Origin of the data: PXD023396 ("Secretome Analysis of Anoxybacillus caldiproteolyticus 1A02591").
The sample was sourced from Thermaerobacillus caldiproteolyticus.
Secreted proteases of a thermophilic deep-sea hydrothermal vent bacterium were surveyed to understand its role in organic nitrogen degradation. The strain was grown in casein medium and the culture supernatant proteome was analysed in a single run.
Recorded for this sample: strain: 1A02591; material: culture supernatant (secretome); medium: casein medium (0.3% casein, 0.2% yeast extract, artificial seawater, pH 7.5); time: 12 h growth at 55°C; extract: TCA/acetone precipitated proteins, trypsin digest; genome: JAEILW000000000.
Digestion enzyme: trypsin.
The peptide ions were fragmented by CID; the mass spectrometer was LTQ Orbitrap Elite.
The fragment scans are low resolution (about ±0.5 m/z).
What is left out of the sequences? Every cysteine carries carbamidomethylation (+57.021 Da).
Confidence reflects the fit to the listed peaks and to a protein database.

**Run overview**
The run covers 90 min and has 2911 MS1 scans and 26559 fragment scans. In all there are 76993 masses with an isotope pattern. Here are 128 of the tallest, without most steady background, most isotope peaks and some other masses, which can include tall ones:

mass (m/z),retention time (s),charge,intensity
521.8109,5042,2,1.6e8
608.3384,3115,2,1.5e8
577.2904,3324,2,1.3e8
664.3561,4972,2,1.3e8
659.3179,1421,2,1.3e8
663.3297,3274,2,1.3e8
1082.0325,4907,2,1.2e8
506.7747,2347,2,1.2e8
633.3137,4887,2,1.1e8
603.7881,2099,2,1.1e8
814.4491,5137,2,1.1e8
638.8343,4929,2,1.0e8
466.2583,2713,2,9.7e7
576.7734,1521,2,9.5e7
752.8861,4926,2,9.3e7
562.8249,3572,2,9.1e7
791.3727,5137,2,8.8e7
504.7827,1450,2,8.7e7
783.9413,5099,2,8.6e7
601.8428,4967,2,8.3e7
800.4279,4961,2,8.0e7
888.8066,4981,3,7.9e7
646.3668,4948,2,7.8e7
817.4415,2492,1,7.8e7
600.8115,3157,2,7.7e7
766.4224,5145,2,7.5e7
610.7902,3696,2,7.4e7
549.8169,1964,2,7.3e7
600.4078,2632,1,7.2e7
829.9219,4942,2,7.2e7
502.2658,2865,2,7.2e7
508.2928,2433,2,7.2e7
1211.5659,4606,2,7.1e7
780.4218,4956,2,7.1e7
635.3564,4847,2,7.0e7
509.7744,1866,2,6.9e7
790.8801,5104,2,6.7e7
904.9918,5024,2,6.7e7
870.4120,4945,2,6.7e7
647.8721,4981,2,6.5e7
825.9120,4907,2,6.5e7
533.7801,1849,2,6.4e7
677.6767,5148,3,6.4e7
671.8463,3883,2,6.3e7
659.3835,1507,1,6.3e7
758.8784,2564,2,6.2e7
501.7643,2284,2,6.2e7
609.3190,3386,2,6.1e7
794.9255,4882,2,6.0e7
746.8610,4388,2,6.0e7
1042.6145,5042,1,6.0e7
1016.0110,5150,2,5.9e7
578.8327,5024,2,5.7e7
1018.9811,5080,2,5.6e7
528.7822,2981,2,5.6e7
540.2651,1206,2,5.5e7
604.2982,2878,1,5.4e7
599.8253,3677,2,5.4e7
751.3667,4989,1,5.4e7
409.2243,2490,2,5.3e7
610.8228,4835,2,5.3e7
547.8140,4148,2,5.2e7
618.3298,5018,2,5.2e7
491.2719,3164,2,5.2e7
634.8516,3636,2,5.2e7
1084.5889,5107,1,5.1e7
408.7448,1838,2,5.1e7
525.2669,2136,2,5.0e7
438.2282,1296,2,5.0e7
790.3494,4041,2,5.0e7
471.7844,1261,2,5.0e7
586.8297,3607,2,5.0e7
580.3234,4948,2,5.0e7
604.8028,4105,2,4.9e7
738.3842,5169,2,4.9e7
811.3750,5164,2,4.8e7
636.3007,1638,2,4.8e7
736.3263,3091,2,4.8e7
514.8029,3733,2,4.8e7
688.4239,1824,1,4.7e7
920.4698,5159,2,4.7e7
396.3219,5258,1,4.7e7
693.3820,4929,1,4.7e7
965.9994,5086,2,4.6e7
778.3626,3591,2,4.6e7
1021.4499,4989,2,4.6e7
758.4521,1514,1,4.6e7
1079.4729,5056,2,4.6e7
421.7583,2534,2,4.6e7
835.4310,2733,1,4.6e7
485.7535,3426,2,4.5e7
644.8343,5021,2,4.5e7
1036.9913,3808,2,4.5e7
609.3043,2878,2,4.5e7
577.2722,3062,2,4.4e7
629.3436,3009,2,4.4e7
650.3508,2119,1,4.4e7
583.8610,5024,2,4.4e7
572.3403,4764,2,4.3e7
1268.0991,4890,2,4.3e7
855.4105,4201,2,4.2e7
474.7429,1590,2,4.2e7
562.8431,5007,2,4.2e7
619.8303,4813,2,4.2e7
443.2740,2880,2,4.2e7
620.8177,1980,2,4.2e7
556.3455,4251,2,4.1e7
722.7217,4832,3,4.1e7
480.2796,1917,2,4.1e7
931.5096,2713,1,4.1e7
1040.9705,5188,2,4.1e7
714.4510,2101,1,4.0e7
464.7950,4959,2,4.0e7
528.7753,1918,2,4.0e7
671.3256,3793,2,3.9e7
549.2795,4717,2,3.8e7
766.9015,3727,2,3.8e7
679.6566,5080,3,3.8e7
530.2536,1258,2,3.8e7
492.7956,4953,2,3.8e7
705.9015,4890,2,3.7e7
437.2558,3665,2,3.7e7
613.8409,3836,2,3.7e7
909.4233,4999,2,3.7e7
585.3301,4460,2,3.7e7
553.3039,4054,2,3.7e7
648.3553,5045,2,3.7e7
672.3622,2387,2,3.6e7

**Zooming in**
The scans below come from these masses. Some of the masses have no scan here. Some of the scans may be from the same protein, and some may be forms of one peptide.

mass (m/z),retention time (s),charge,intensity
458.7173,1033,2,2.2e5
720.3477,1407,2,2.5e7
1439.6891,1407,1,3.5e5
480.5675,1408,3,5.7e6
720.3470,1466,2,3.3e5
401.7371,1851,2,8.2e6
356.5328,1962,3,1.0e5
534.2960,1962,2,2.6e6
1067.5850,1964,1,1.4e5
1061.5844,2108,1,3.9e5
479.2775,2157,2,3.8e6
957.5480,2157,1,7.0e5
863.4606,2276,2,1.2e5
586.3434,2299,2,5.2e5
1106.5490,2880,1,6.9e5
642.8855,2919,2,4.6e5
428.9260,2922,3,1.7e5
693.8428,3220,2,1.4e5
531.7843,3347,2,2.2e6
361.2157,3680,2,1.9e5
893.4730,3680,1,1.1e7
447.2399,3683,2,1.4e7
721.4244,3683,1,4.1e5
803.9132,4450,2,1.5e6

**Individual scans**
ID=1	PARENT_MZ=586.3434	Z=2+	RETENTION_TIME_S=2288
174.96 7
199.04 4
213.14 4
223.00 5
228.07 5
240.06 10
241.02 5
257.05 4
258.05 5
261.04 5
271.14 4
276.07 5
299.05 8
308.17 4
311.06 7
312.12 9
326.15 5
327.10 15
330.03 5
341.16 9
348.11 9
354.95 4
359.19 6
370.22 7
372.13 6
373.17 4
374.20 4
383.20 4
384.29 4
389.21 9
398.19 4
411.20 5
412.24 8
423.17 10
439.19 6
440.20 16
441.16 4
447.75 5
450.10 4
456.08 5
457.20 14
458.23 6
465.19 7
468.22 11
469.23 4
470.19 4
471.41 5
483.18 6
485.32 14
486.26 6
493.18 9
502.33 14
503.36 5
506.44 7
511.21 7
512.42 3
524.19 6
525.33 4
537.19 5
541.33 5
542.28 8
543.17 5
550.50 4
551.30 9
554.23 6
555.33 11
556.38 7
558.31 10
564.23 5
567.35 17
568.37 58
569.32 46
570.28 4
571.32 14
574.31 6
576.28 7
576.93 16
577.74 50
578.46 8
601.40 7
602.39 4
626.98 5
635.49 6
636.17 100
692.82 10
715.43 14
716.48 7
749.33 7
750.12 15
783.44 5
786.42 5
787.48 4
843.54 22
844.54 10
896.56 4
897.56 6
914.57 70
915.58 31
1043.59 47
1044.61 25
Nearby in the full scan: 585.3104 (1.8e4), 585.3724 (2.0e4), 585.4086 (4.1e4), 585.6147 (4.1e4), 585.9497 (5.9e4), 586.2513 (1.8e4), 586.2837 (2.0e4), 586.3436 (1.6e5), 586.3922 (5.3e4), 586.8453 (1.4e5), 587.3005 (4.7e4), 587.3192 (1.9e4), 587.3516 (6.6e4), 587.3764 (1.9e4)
Assigned peaks: {"y3 +LTR": 389.21, "y4 +I": 502.33, "y5 +V": 601.40, "y6 +N": 715.43, "y7 +A": 786.42, "y8 +G": 843.54, "y9 +A": 914.57, "y10 +E": 1043.59, "b2 +KE": 258.05, "b5 +AGA": 457.20, "b6 +N": 571.32, "b8 +VI": 783.44, "y4-NH3": 485.32, "y9-NH3": 897.56, "b2-H2O": 240.06, "b3-NH3": 312.12, "b5-H2O": 439.19, "b5-NH3": 440.20, "b6-NH3": 554.23, "p-H2O^2": 577.74, "b5-NH3 M+1": 441.16, "b5 M+1": 458.23, "y4-NH3 M+1": 486.26, "y4 M+1": 503.36, "y5 M+1": 602.39, "y6 M+1": 716.48, "y8 M+1": 844.54, "y9 M+1": 915.58, "y10 M+1": 1044.61}
Possible peptides:
1) KEAGANVILTR, 0.99
Source protein: N-acetylmuramoyl-L-alanine amidase (HNR31_000367, A0A7V9Z456, Thermaerobacillus caldiproteolyticus)

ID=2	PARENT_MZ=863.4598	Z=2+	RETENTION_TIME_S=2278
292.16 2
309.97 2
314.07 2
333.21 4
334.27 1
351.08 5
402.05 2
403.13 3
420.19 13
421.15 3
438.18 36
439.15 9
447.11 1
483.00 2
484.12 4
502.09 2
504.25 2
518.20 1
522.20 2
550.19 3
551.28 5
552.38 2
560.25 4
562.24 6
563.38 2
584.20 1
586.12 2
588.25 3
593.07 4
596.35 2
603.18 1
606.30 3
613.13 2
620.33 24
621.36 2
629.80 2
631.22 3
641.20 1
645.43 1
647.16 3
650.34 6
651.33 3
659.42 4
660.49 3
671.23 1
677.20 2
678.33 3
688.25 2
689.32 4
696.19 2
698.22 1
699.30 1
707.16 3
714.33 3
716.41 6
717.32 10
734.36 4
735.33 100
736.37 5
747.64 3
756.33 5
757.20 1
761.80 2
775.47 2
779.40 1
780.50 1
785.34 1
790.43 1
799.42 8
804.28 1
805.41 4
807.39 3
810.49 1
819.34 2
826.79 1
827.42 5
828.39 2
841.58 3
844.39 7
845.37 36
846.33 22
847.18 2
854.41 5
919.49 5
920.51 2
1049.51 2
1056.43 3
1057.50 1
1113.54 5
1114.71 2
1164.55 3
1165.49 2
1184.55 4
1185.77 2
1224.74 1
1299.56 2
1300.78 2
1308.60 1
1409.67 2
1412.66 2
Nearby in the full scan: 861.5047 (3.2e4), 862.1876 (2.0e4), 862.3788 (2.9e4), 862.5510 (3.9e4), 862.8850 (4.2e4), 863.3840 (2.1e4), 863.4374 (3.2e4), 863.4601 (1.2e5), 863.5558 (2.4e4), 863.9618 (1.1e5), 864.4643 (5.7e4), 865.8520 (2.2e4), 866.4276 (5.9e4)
Assigned peaks: {"y6": 562.24, "y8 +KD": 805.41, "y10 +GG": 919.49, "y11 +H": 1056.43, "y12 +G": 1113.54, "y13 +A": 1184.55, "y14^2 +D": 650.34, "y16^2 +VI": 756.33, "b8": 807.39, "b11 +GGK": 1049.51, "b12 +D": 1164.55, "y7-H2O": 659.42, "y9-H2O": 844.39, "y9-NH3": 845.37, "p-H2O^2": 854.41, "y6 M+1": 563.38, "y10 M+1": 920.51, "y11 M+1": 1057.50, "y12 M+1": 1114.71, "b12 M+1": 1165.49}
Possible peptides:
1) TIVIDAGHGGKDSGTIGK, 0.99
Source protein: N-acetylmuramoyl-L-alanine amidase (HNR31_000367, A0A7V9Z456, Thermaerobacillus caldiproteolyticus)

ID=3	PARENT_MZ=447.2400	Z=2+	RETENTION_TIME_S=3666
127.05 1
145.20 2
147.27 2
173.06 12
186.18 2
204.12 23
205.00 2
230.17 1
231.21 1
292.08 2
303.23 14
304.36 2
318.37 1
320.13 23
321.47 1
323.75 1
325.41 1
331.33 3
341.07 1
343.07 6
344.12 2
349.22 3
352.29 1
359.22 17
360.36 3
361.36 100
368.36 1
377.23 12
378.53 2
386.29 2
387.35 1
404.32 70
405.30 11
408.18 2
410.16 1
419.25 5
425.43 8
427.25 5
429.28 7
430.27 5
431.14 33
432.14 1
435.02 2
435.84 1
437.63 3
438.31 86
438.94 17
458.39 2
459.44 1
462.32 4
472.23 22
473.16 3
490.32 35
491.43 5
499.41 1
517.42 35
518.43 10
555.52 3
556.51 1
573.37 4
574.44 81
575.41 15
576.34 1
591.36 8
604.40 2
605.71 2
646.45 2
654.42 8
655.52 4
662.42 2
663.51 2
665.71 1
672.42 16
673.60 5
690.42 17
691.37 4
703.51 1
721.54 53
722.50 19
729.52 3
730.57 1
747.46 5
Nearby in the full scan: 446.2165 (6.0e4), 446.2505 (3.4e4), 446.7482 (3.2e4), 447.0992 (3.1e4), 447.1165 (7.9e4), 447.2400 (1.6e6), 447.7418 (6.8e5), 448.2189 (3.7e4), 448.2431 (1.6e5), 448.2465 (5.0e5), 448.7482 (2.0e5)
Assigned peaks: {"y2 +GK": 204.12, "y3 +V": 303.23, "y4 +T": 404.32, "y5 +L": 517.42, "y6 +G": 574.44, "y7 +F": 721.54, "y7^2": 361.36, "b2 +GD": 173.06, "b3 +F": 320.13, "b4 +G": 377.23, "b5 +L": 490.32, "b6 +T": 591.36, "b7 +V": 690.42, "b8 +G": 747.46, "y2-H2O": 186.18, "y4-H2O": 386.29, "b4-H2O": 359.22, "b5-H2O": 472.23, "b6-H2O": 573.37, "b7-H2O": 672.42, "b8-H2O": 729.52, "a2": 145.20, "a4": 349.22, "a5": 462.32, "p-H2O^2": 438.31, "b4-H2O M+1": 360.36, "y4 M+1": 405.30, "b5-H2O M+1": 473.16, "b5 M+1": 491.43, "y5 M+1": 518.43, "y6 M+1": 575.41, "b7-H2O M+1": 673.60, "b7 M+1": 691.37, "y7 M+1": 722.50, "b8-H2O M+1": 730.57}
Possible peptides:
1) GDFGLTVGK, 0.99
Source protein: Nucleoside diphosphate kinase (ndk, A0A7V9Z6Q1, Thermaerobacillus caldiproteolyticus)

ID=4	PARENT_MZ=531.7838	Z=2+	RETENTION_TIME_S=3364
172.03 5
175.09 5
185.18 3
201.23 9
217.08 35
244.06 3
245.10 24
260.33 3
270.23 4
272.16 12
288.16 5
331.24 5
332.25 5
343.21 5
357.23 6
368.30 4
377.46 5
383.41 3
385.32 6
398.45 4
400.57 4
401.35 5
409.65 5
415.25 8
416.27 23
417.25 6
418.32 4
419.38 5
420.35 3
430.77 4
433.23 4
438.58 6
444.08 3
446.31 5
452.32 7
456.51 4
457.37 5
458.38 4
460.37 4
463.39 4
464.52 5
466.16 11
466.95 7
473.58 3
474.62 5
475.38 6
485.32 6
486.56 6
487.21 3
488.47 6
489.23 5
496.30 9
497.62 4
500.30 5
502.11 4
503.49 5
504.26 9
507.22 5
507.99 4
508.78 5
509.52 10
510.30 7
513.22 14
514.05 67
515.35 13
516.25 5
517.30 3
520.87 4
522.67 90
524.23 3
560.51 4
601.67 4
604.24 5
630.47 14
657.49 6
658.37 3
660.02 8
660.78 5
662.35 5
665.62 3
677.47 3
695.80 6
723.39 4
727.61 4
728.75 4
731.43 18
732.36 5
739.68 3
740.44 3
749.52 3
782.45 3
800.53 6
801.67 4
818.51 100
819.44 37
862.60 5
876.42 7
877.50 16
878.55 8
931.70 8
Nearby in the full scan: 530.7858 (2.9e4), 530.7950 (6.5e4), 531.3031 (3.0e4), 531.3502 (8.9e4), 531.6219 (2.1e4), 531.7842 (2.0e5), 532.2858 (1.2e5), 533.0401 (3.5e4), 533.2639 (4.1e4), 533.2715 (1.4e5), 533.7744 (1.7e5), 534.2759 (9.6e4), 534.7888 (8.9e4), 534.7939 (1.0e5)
Assigned peaks: {"y1 +R": 175.09, "y2 +L": 288.16, "y3 +Q": 416.27, "y5 +VD": 630.47, "y6 +T": 731.43, "y7 +S": 818.51, "y8 +I": 931.70, "y8^2": 466.16, "b2 +MI": 245.10, "b3 +S": 332.25, "b4 +T": 433.23, "y4-H2O": 513.22, "b4-H2O": 415.25, "a2": 217.08, "a5": 504.26, "p-H2O^2": 522.67, "y3 M+1": 417.25, "y6 M+1": 732.36, "y7 M+1": 819.44}
Possible peptides:
1) MISTVDQLR, 0.99
Source protein: N-acetylmuramoyl-L-alanine amidase (HNR31_000367, A0A7V9Z456, Thermaerobacillus caldiproteolyticus)

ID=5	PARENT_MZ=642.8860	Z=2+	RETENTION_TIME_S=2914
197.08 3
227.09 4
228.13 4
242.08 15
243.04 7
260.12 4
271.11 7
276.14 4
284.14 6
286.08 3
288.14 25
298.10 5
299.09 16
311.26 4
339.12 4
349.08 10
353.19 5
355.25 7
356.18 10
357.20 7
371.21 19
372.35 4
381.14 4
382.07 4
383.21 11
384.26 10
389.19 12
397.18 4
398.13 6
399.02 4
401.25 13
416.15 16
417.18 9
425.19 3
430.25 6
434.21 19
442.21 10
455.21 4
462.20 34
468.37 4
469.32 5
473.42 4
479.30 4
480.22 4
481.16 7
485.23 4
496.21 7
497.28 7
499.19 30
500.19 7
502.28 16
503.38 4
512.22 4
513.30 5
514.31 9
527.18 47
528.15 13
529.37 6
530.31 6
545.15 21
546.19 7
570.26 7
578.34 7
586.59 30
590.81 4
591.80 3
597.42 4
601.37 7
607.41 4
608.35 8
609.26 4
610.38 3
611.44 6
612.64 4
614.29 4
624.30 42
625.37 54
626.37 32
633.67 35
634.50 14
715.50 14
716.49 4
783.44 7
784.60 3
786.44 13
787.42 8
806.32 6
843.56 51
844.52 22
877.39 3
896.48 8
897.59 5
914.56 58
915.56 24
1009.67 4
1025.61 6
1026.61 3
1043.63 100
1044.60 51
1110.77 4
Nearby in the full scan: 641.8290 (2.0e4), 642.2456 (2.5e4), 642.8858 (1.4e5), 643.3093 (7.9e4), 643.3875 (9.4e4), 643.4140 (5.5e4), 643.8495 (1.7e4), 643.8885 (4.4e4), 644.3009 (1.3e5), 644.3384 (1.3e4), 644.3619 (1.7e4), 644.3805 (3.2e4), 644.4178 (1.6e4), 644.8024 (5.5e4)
Relative to scan 1, the neutral mass is about 113.09 Da heavier. Shared peaks include scan 1's y3, y4, y5, y6, y7, y8, y9 and y10. Moved by the same mass: scan 1's b2 to 371.21 (b3 here), b5 to 570.26 (b6 here), b8 to 896.48 (b9 here).
Assigned peaks: {"y2 +TR": 276.14, "y3 +L": 389.19, "y4 +I": 502.28, "y5 +V": 601.37, "y6 +N": 715.50, "y7 +A": 786.44, "y8 +G": 843.56, "y9 +A": 914.56, "y10 +E": 1043.63, "y11^2 +K": 586.59, "b2 +LK": 242.08, "b3 +E": 371.21, "b4 +A": 442.21, "b5 +G": 499.19, "b6 +A": 570.26, "b8 +NV": 783.44, "b9 +I": 896.48, "b10 +L": 1009.67, "b11 +T": 1110.77, "y10-H2O": 1025.61, "b3-H2O": 353.19, "b4-NH3": 425.19, "p-H2O^2": 633.67, "b5 M+1": 500.19, "y4 M+1": 503.38, "y6 M+1": 716.49, "b8 M+1": 784.60, "y7 M+1": 787.42, "y8 M+1": 844.52, "y9 M+1": 915.56, "y10 M+1": 1044.60}
Possible peptides:
1) LKEAGANVILTR, 0.99
Source protein: N-acetylmuramoyl-L-alanine amidase (HNR31_000367, A0A7V9Z456, Thermaerobacillus caldiproteolyticus)

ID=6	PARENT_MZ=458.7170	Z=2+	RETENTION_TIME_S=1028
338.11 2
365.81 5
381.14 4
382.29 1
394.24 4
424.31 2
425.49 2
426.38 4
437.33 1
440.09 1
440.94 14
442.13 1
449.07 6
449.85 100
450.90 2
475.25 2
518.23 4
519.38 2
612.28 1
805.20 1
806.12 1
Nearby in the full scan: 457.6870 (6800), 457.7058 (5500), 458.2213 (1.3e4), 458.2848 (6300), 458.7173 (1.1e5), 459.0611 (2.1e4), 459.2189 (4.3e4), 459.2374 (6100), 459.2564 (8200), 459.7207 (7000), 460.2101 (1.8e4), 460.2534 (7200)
Assigned peaks: {"y2 +YR": 338.11, "y3 +H": 475.25, "y6^2 +PGT": 365.81, "y7^2 +G": 394.24, "p-H2O^2": 449.85}
Possible peptides:
1) EGPGTHYR, 0.99
Source protein: N-acetylmuramoyl-L-alanine amidase (HNR31_000367, A0A7V9Z456, Thermaerobacillus caldiproteolyticus)

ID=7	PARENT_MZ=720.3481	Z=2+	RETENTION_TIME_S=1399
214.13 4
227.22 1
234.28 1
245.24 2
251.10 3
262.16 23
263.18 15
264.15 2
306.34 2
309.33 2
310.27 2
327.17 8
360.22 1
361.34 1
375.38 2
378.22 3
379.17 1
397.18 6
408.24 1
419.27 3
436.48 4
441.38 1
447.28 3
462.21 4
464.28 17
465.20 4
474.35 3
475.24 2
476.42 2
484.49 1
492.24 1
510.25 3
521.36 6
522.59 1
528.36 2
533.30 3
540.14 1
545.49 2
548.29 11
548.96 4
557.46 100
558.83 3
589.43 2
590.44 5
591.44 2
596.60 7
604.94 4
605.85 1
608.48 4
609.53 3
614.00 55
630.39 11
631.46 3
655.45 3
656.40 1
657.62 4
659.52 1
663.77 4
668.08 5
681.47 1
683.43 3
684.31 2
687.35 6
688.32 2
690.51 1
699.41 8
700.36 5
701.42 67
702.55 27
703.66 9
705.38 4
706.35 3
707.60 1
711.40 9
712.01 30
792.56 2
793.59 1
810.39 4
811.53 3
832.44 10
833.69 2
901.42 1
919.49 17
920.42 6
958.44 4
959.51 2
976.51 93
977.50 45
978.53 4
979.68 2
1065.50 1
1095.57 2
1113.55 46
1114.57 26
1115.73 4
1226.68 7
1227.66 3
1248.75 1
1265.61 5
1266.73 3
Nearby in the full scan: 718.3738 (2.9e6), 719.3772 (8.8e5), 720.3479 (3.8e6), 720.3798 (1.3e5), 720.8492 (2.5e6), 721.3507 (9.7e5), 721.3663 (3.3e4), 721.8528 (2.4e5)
Assigned peaks: {"y4": 462.21, "y5 +A": 533.30, "y6 +P": 630.39, "y8 +DS": 832.44, "y9 +S": 919.49, "y10 +G": 976.51, "y11 +H": 1113.55, "y11^2": 557.46, "y12 +I": 1226.68, "y12^2": 614.00, "b2 +NV": 214.13, "b3 +I": 327.17, "b4 +H": 464.28, "b5 +G": 521.36, "b6 +S": 608.48, "b8 +DS": 810.39, "b10 +PA": 978.53, "b13 +SAE": 1265.61, "y7-H2O": 699.41, "y10-H2O": 958.44, "y11-H2O": 1095.57, "y11-H2O^2": 548.29, "b4-NH3": 447.28, "b6-H2O": 590.44, "b7-H2O": 705.38, "p-H2O^2": 711.40, "b4 M+1": 465.20, "y6 M+1": 631.46, "b8 M+1": 811.53, "y9 M+1": 920.42, "y10 M+1": 977.50, "b10 M+1": 979.68, "y11 M+1": 1114.57, "y12 M+1": 1227.66, "b13 M+1": 1266.73}
Possible peptides:
1) NVIHGSDSPASAER, 0.99
Source protein: Nucleoside diphosphate kinase (ndk, A0A7V9Z6Q1, Thermaerobacillus caldiproteolyticus)

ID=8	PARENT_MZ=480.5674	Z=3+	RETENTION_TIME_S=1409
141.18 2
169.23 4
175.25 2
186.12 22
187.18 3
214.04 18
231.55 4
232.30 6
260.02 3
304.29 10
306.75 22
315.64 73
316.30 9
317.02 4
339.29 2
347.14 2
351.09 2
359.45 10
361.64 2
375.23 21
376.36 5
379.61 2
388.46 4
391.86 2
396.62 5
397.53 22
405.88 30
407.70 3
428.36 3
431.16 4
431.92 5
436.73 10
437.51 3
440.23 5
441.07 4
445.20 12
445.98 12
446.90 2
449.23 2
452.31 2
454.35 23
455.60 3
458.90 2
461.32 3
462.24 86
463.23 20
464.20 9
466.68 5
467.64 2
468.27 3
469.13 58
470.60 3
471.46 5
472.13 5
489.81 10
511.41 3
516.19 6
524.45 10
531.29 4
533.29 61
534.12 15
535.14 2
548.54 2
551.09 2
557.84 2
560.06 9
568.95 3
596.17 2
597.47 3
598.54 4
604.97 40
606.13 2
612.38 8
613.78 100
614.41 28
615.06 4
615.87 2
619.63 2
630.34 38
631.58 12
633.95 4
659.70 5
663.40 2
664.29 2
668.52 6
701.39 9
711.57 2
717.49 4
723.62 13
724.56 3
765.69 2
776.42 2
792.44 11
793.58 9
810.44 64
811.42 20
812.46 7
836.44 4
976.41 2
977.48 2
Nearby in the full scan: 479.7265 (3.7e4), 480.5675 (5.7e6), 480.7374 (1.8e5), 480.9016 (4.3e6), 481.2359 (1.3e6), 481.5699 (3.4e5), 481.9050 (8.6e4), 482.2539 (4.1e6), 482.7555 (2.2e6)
The same neutral mass as scan 7, at another charge and at about the same time. The peaks in common include that scan's b2, b8, y4, y5, y6, y10 and y12^2.
Assigned peaks: {"y1 +R": 175.25, "y2 +E": 304.29, "y3 +A": 375.23, "y4 +S": 462.24, "y5 +A": 533.29, "y6 +P": 630.34, "y6^2": 315.64, "y7 +S": 717.49, "y7^2": 359.45, "y10 +GSD": 976.41, "y12^2 +IH": 613.78, "y13^2 +V": 663.40, "b2 +NV": 214.04, "b8": 810.44, "b8^2": 405.88, "b9^2 +P": 454.35, "b10^2 +A": 489.81, "b12^2 +SA": 568.95, "y12-H2O^2": 604.97, "b11-H2O^2": 524.45, "a2": 186.12, "y4-NH3 or b9-H2O^2": 445.20, "y3 M+1": 376.36, "y4 M+1": 463.23, "y5 M+1": 534.12, "b8 M+1": 811.42}
Possible peptides:
1) NVIHGSDSPASAER, 0.99
Source protein: Nucleoside diphosphate kinase (ndk, A0A7V9Z6Q1, Thermaerobacillus caldiproteolyticus)

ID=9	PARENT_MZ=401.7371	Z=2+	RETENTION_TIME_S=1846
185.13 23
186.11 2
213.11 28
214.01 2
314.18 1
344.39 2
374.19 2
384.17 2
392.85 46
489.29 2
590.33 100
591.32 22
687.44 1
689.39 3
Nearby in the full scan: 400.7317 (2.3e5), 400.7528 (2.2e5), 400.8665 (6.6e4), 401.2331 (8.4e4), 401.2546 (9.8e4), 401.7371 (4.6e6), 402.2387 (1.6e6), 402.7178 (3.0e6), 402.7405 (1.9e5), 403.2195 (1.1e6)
Assigned peaks: no assignments
Possible peptides: unknown

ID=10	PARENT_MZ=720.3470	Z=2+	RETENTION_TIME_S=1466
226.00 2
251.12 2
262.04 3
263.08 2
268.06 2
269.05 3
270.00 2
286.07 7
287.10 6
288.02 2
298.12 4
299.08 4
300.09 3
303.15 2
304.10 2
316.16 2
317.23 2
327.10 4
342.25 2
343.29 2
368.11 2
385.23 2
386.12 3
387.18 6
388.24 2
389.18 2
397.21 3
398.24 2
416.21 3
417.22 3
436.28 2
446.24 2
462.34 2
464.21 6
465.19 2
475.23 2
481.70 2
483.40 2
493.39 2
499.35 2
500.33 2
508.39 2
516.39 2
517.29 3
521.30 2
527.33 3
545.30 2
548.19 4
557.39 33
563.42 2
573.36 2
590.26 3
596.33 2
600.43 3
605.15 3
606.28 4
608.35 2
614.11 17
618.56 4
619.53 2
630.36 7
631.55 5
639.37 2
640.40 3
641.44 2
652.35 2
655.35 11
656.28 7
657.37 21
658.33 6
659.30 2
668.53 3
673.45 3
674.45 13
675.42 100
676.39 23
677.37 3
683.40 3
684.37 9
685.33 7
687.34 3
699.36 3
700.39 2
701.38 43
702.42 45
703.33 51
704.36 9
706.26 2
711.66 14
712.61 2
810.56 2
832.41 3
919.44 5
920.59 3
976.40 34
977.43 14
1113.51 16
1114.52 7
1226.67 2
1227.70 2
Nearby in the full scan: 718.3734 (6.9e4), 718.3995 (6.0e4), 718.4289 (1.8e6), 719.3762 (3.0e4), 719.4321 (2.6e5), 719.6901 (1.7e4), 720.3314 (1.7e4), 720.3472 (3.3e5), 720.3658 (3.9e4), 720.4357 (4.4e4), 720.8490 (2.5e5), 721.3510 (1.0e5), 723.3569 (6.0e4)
The same neutral mass as scan 8, at another charge. Recurring here: that scan's y6, y10 and y12^2.
Assigned peaks: {"y6": 630.36, "y8 +DS": 832.41, "y9 +S": 919.44, "y10 +G": 976.40, "y11 +H": 1113.51, "y11^2": 557.39, "y12^2 +I": 614.11, "b3 +NVI": 327.10, "b4 +H": 464.21, "b5 +G": 521.30, "y2-H2O": 286.07, "y7-H2O": 699.36, "b4-H2O": 446.24, "b6-H2O": 590.26, "p-H2O^2": 711.66, "b4 M+1": 465.19, "y9 M+1": 920.59, "y10 M+1": 977.43, "y11 M+1": 1114.52}
Possible peptides:
1) NVIHGSDSPASAER, 0.99
Source protein: Nucleoside diphosphate kinase (ndk, A0A7V9Z6Q1, Thermaerobacillus caldiproteolyticus)

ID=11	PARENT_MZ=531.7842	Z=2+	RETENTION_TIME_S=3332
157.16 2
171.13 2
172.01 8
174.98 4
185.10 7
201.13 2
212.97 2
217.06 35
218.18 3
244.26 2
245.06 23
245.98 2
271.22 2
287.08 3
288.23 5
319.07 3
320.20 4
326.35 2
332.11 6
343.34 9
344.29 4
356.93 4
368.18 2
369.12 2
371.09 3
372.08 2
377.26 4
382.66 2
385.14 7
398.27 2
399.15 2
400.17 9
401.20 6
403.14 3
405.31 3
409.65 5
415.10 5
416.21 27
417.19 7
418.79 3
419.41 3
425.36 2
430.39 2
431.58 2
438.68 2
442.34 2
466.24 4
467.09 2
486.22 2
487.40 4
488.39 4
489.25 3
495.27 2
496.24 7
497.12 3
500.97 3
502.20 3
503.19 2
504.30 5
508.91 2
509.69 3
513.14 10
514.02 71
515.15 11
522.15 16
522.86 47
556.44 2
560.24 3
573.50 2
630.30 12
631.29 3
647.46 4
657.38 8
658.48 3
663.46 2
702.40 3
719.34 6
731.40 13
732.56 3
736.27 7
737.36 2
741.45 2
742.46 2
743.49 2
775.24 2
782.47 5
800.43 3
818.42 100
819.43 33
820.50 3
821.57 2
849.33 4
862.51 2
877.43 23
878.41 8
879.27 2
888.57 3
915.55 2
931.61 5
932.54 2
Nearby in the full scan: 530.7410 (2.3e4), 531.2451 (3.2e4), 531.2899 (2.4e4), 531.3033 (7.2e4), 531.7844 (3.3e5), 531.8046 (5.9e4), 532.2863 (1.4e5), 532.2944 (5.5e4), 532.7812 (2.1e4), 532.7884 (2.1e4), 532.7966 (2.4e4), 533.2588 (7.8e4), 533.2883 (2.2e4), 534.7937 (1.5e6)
Same precursor as scan 4. Recurring here: scan 4's b2, b3, y1, y2, y3, y5, y6 and y7.
Assigned peaks: {"y1 +R": 174.98, "y2 +L": 288.23, "y3 +Q": 416.21, "y5 +VD": 630.30, "y6 +T": 731.40, "y7 +S": 818.42, "b2 +MI": 245.06, "b3 +S": 332.11, "y4-H2O": 513.14, "y7-H2O": 800.43, "b4-H2O": 415.10, "a2": 217.06, "p-H2O^2": 522.86, "y3 M+1": 417.19, "y5 M+1": 631.29, "y6 M+1": 732.56, "y7 M+1": 819.43}
Possible peptides:
1) MISTVDQLR, 0.99
Source protein: N-acetylmuramoyl-L-alanine amidase (HNR31_000367, A0A7V9Z456, Thermaerobacillus caldiproteolyticus)

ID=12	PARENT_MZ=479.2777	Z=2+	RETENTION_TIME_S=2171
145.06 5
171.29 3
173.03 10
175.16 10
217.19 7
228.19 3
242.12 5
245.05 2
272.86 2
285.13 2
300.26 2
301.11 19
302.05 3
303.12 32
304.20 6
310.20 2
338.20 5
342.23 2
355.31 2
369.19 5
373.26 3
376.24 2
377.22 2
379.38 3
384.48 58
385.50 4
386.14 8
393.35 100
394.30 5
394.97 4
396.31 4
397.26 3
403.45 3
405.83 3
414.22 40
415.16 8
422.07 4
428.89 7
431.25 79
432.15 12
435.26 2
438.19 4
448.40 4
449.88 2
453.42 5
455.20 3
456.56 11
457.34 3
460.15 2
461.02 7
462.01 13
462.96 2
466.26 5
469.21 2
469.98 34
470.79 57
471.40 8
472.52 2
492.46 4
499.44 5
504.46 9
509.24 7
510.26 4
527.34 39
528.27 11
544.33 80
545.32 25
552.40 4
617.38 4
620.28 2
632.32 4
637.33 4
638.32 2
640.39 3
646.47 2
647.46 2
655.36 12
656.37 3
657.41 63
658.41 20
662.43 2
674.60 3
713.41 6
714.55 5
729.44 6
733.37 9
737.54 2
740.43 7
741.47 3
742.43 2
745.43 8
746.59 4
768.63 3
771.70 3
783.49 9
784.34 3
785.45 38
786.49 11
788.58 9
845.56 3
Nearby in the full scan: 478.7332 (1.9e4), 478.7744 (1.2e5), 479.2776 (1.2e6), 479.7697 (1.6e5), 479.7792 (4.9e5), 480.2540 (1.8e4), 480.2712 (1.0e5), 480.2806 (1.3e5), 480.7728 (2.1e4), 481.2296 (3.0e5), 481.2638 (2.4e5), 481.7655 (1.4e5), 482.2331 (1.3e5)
Assigned peaks: {"y1 +R": 175.16, "y2 +Q": 303.12, "y3 +Q": 431.25, "y4 +L": 544.33, "y5 +L": 657.41, "y6 +Q": 785.45, "y6^2": 393.35, "b2 +TA": 173.03, "b3 +Q": 301.11, "b4 +L": 414.22, "b5 +L": 527.34, "b6 +Q": 655.36, "b7 +Q": 783.49, "y2-H2O": 285.13, "y5-NH3": 640.39, "b4-H2O": 396.31, "b5-H2O": 509.24, "b6-H2O": 637.33, "a2": 145.06, "p-H2O^2": 469.98, "b4 M+1": 415.16, "y3 M+1": 432.15, "b5 M+1": 528.27, "y4 M+1": 545.32, "b6 M+1": 656.37, "y5 M+1": 658.41, "b7 M+1": 784.34, "y6 M+1": 786.49}
Possible peptides:
1) TAQLLQQR, 0.99
Source protein: N-acetylmuramoyl-L-alanine amidase (HNR31_000367, A0A7V9Z456, Thermaerobacillus caldiproteolyticus)

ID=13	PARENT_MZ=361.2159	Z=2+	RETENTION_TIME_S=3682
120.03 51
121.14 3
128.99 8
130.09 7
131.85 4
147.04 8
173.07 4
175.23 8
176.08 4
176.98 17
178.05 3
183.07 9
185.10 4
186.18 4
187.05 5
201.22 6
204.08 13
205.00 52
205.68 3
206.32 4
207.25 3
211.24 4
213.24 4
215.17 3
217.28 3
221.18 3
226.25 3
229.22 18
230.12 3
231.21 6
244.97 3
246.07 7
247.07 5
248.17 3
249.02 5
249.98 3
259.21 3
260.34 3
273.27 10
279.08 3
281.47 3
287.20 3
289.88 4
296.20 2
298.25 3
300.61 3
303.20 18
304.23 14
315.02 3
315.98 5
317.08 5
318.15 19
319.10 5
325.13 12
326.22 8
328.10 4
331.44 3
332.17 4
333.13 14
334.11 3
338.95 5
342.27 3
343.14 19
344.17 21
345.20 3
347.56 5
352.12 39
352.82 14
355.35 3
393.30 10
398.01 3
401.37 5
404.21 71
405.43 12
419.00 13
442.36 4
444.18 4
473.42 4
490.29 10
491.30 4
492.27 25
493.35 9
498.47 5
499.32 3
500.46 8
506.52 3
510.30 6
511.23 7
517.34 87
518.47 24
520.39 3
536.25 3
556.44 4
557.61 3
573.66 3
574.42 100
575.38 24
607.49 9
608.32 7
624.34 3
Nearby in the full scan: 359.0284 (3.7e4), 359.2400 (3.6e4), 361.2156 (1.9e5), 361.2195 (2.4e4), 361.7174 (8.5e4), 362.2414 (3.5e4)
Compared with scan 3, the neutral mass is about 172.05 Da lighter. The peaks in common include that scan's y2, y3, y4, y5 and y6. Moved by the same mass: that scan's b4 to 205.00 (b2 here), b5 to 318.15 (b3 here).
Assigned peaks: {"y1 +K": 147.04, "y2 +G": 204.08, "y3 +V": 303.20, "y4 +T": 404.21, "y5 +L": 517.34, "y6 +G": 574.42, "b2 +FG": 205.00, "b3 +L": 318.15, "a2": 176.98, "p-H2O^2": 352.12, "y5 M+1": 518.47}
Possible peptides:
1) FGLTVGK, 0.99
Source protein: Nucleoside diphosphate kinase (ndk, A0A7V9Z6Q1, Thermaerobacillus caldiproteolyticus)

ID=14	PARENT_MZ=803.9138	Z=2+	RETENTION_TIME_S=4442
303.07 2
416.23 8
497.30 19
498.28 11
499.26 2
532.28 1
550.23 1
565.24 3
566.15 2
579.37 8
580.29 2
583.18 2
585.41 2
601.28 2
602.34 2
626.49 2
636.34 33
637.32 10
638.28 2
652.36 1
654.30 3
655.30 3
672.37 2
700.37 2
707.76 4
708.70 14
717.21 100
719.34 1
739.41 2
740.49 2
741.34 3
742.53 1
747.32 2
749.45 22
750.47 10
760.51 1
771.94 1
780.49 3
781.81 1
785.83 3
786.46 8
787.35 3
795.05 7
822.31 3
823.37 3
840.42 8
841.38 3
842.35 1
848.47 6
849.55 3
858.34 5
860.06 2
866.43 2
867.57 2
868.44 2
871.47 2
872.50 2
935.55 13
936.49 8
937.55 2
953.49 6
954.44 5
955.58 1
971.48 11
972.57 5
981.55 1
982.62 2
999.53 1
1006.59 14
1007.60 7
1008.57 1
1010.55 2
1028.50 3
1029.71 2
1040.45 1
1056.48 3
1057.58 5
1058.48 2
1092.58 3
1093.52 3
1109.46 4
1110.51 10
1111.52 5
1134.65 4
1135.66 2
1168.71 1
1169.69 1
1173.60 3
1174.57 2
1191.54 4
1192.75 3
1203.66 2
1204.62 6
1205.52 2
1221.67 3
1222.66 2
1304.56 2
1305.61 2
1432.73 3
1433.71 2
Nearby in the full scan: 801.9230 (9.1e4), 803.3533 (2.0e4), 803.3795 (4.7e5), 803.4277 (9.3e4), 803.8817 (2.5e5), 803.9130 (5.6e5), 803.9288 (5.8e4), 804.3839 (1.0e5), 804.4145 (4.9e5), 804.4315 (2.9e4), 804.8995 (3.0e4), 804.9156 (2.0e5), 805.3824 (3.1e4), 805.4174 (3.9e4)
Assigned peaks: {"y2 +QR": 303.07, "y3 +L": 416.23, "y4 +Y": 579.37, "y5 +G": 636.34, "y6 +I": 749.45, "y7 +V": 848.47, "y8 +S": 935.55, "y9 +A": 1006.59, "y10 +Q": 1134.65, "y11 +S": 1221.67, "y13^2 +PN": 717.21, "b7": 672.37, "b9 +SV": 858.34, "b10 +I": 971.48, "b11 +G": 1028.50, "b12 +Y": 1191.54, "y11-H2O": 1203.66, "y11-NH3": 1204.62, "b6-H2O": 583.18, "b7-H2O": 654.30, "b7-NH3": 655.30, "b8-H2O": 741.34, "b9-H2O": 840.42, "b10-H2O": 953.49, "b12-H2O": 1173.60, "p-H2O^2": 795.05, "y4 M+1": 580.29, "y5 M+1": 637.32, "b8-H2O M+1": 742.53, "y6 M+1": 750.47, "y7 M+1": 849.55, "y8 M+1": 936.49, "b10 M+1": 972.57, "y9 M+1": 1007.60, "y10 M+1": 1135.66, "y11-NH3 M+1": 1205.52, "y11 M+1": 1222.66}
Possible peptides:
1) SSPNSQASVIGYLQR, 0.99
Source protein: N-acetylmuramoyl-L-alanine amidase (HNR31_000367, A0A7V9Z456, Thermaerobacillus caldiproteolyticus)

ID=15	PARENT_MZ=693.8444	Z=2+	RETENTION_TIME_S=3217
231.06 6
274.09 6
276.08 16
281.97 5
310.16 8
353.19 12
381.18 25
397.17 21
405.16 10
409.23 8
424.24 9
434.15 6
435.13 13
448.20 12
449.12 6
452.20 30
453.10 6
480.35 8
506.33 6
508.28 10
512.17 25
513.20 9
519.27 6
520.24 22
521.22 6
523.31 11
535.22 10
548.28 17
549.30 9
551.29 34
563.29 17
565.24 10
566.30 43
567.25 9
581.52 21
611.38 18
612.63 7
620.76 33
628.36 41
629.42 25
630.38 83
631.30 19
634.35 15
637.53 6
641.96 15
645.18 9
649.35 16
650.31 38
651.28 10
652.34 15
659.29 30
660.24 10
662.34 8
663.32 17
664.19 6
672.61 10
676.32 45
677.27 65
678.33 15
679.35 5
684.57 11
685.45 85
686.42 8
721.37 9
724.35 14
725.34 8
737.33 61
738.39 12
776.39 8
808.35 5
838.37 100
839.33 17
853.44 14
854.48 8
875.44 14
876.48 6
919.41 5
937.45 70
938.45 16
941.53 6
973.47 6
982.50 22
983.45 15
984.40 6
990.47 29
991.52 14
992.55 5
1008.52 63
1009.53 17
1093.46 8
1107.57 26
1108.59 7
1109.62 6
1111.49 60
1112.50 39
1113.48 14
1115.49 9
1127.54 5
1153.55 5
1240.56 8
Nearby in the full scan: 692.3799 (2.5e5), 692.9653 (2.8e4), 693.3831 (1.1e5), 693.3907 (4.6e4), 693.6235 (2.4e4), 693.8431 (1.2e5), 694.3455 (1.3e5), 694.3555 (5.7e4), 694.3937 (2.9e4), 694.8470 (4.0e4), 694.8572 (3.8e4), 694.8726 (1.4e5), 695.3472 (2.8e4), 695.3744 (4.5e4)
Assigned peaks: {"y3 +YSK": 397.17, "y4 +D": 512.17, "y5 +V": 611.38, "y6 +L": 724.35, "y7 +E": 853.44, "y8 +E": 982.50, "y9 +E": 1111.49, "b2 +FK": 276.08, "b3 +E": 405.16, "b5 +EE": 663.32, "b6 +L": 776.39, "b7 +V": 875.44, "b8 +D": 990.47, "b9 +Y": 1153.55, "b10 +S": 1240.56, "y9-H2O": 1093.46, "b5-H2O": 645.18, "b8-NH3": 973.47, "a4": 506.33, "y10^2 or b10^2": 620.76, "y4 M+1": 513.20, "b5 M+1": 664.19, "y6 M+1": 725.34, "y7 M+1": 854.48, "b7 M+1": 876.48, "y8 M+1": 983.45, "b8 M+1": 991.52, "y9 M+1": 1112.50}
Possible peptides:
1) FKEEELVDYSK, 0.99
Source protein: Nucleoside diphosphate kinase (ndk, A0A7V9Z6Q1, Thermaerobacillus caldiproteolyticus)

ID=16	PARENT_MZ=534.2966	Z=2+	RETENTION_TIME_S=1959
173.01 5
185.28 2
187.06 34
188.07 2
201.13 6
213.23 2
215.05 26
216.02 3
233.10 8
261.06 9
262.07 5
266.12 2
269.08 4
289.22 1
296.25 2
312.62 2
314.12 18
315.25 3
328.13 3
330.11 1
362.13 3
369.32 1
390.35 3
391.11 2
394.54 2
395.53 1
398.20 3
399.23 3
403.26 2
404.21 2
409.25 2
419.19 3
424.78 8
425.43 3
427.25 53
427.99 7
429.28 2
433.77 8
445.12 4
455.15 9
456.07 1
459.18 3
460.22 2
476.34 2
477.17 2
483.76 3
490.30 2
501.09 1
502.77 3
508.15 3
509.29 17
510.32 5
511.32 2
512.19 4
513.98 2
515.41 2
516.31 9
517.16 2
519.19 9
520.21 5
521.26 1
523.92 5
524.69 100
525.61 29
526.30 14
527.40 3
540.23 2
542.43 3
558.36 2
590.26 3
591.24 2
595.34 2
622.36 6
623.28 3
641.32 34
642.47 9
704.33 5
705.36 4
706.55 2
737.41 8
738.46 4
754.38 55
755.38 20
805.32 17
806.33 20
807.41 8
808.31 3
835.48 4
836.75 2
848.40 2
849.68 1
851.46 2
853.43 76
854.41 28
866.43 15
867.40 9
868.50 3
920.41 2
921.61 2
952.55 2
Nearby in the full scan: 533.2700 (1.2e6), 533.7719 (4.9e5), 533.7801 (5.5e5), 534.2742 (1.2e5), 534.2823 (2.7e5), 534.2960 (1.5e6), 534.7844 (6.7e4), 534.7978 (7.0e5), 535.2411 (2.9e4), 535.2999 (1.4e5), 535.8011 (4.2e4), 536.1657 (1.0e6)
Compared with scan 2, this peptide measures about 658.33 Da lighter. Moved by the same mass: that scan's y10 to 261.06 (y3 here), y11 to 398.20 (y4 here), y12 to 455.15 (y5 here), y13 to 526.30 (y6 here).
Assigned peaks: {"y3 +GGK": 261.06, "y4 +H": 398.20, "y5 +G": 455.15, "y6 +A": 526.30, "y7 +D": 641.32, "y8 +I": 754.38, "y9 +V": 853.43, "b2 +TI": 215.05, "b3 +V": 314.12, "b4 +I": 427.25, "b5 +D": 542.43, "b10": 921.61, "y6-NH3": 509.29, "y8-NH3": 737.41, "y9-H2O": 835.48, "b4-H2O": 409.25, "a2": 187.06, "y5 M+1": 456.07, "y6-NH3 M+1": 510.32, "y6 M+1": 527.40, "y7 M+1": 642.47, "y8-NH3 M+1": 738.46, "y8 M+1": 755.38, "y9 M+1": 854.41}
Possible peptides:
1) TIVIDAGHGGK, 0.99
Source protein: N-acetylmuramoyl-L-alanine amidase (HNR31_000367, A0A7V9Z456, Thermaerobacillus caldiproteolyticus)

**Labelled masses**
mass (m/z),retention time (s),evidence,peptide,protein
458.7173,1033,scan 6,EGPGTHYR,N-acetylmuramoyl-L-alanine amidase (A0A7V9Z456)
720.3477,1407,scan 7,NVIHGSDSPASAER,ndk
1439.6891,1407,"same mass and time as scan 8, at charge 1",NVIHGSDSPASAER,ndk
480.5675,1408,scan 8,NVIHGSDSPASAER,ndk
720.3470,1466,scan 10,NVIHGSDSPASAER,ndk
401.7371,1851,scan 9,not assigned,-
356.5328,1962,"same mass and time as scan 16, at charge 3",TIVIDAGHGGK,N-acetylmuramoyl-L-alanine amidase (A0A7V9Z456)
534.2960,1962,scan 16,TIVIDAGHGGK,N-acetylmuramoyl-L-alanine amidase (A0A7V9Z456)
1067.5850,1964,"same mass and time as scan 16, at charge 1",TIVIDAGHGGK,N-acetylmuramoyl-L-alanine amidase (A0A7V9Z456)
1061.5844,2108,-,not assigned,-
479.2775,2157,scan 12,TAQLLQQR,N-acetylmuramoyl-L-alanine amidase (A0A7V9Z456)
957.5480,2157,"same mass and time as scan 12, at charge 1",TAQLLQQR,N-acetylmuramoyl-L-alanine amidase (A0A7V9Z456)
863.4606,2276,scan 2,TIVIDAGHGGKDSGTIGK,N-acetylmuramoyl-L-alanine amidase (A0A7V9Z456)
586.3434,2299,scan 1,KEAGANVILTR,N-acetylmuramoyl-L-alanine amidase (A0A7V9Z456)
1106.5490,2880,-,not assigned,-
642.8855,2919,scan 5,LKEAGANVILTR,N-acetylmuramoyl-L-alanine amidase (A0A7V9Z456)
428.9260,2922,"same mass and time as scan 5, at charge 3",LKEAGANVILTR,N-acetylmuramoyl-L-alanine amidase (A0A7V9Z456)
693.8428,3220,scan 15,FKEEELVDYSK,ndk
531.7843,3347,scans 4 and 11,MISTVDQLR,N-acetylmuramoyl-L-alanine amidase (A0A7V9Z456)
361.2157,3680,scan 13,FGLTVGK,ndk
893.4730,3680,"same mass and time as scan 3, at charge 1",GDFGLTVGK,ndk
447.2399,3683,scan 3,GDFGLTVGK,ndk
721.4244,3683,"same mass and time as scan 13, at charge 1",FGLTVGK,ndk
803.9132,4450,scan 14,SSPNSQASVIGYLQR,N-acetylmuramoyl-L-alanine amidase (A0A7V9Z456)

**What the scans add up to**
- Scans 1, 2, 4, 5, 6, 11, 12, 14 and 16: 8 peptides of N-acetylmuramoyl-L-alanine amidase (HNR31_000367, A0A7V9Z456, Thermaerobacillus caldiproteolyticus). These scans cover residues 45-52, 97-105, 108-122, 301-318 and 330-349 of its 474 residues.
- Scans 3, 7, 8, 10, 13 and 15: 4 peptides of Nucleoside diphosphate kinase (ndk, A0A7V9Z6Q1, Thermaerobacillus caldiproteolyticus). These scans cover residues 103-125 and 131-141 of its 148 residues.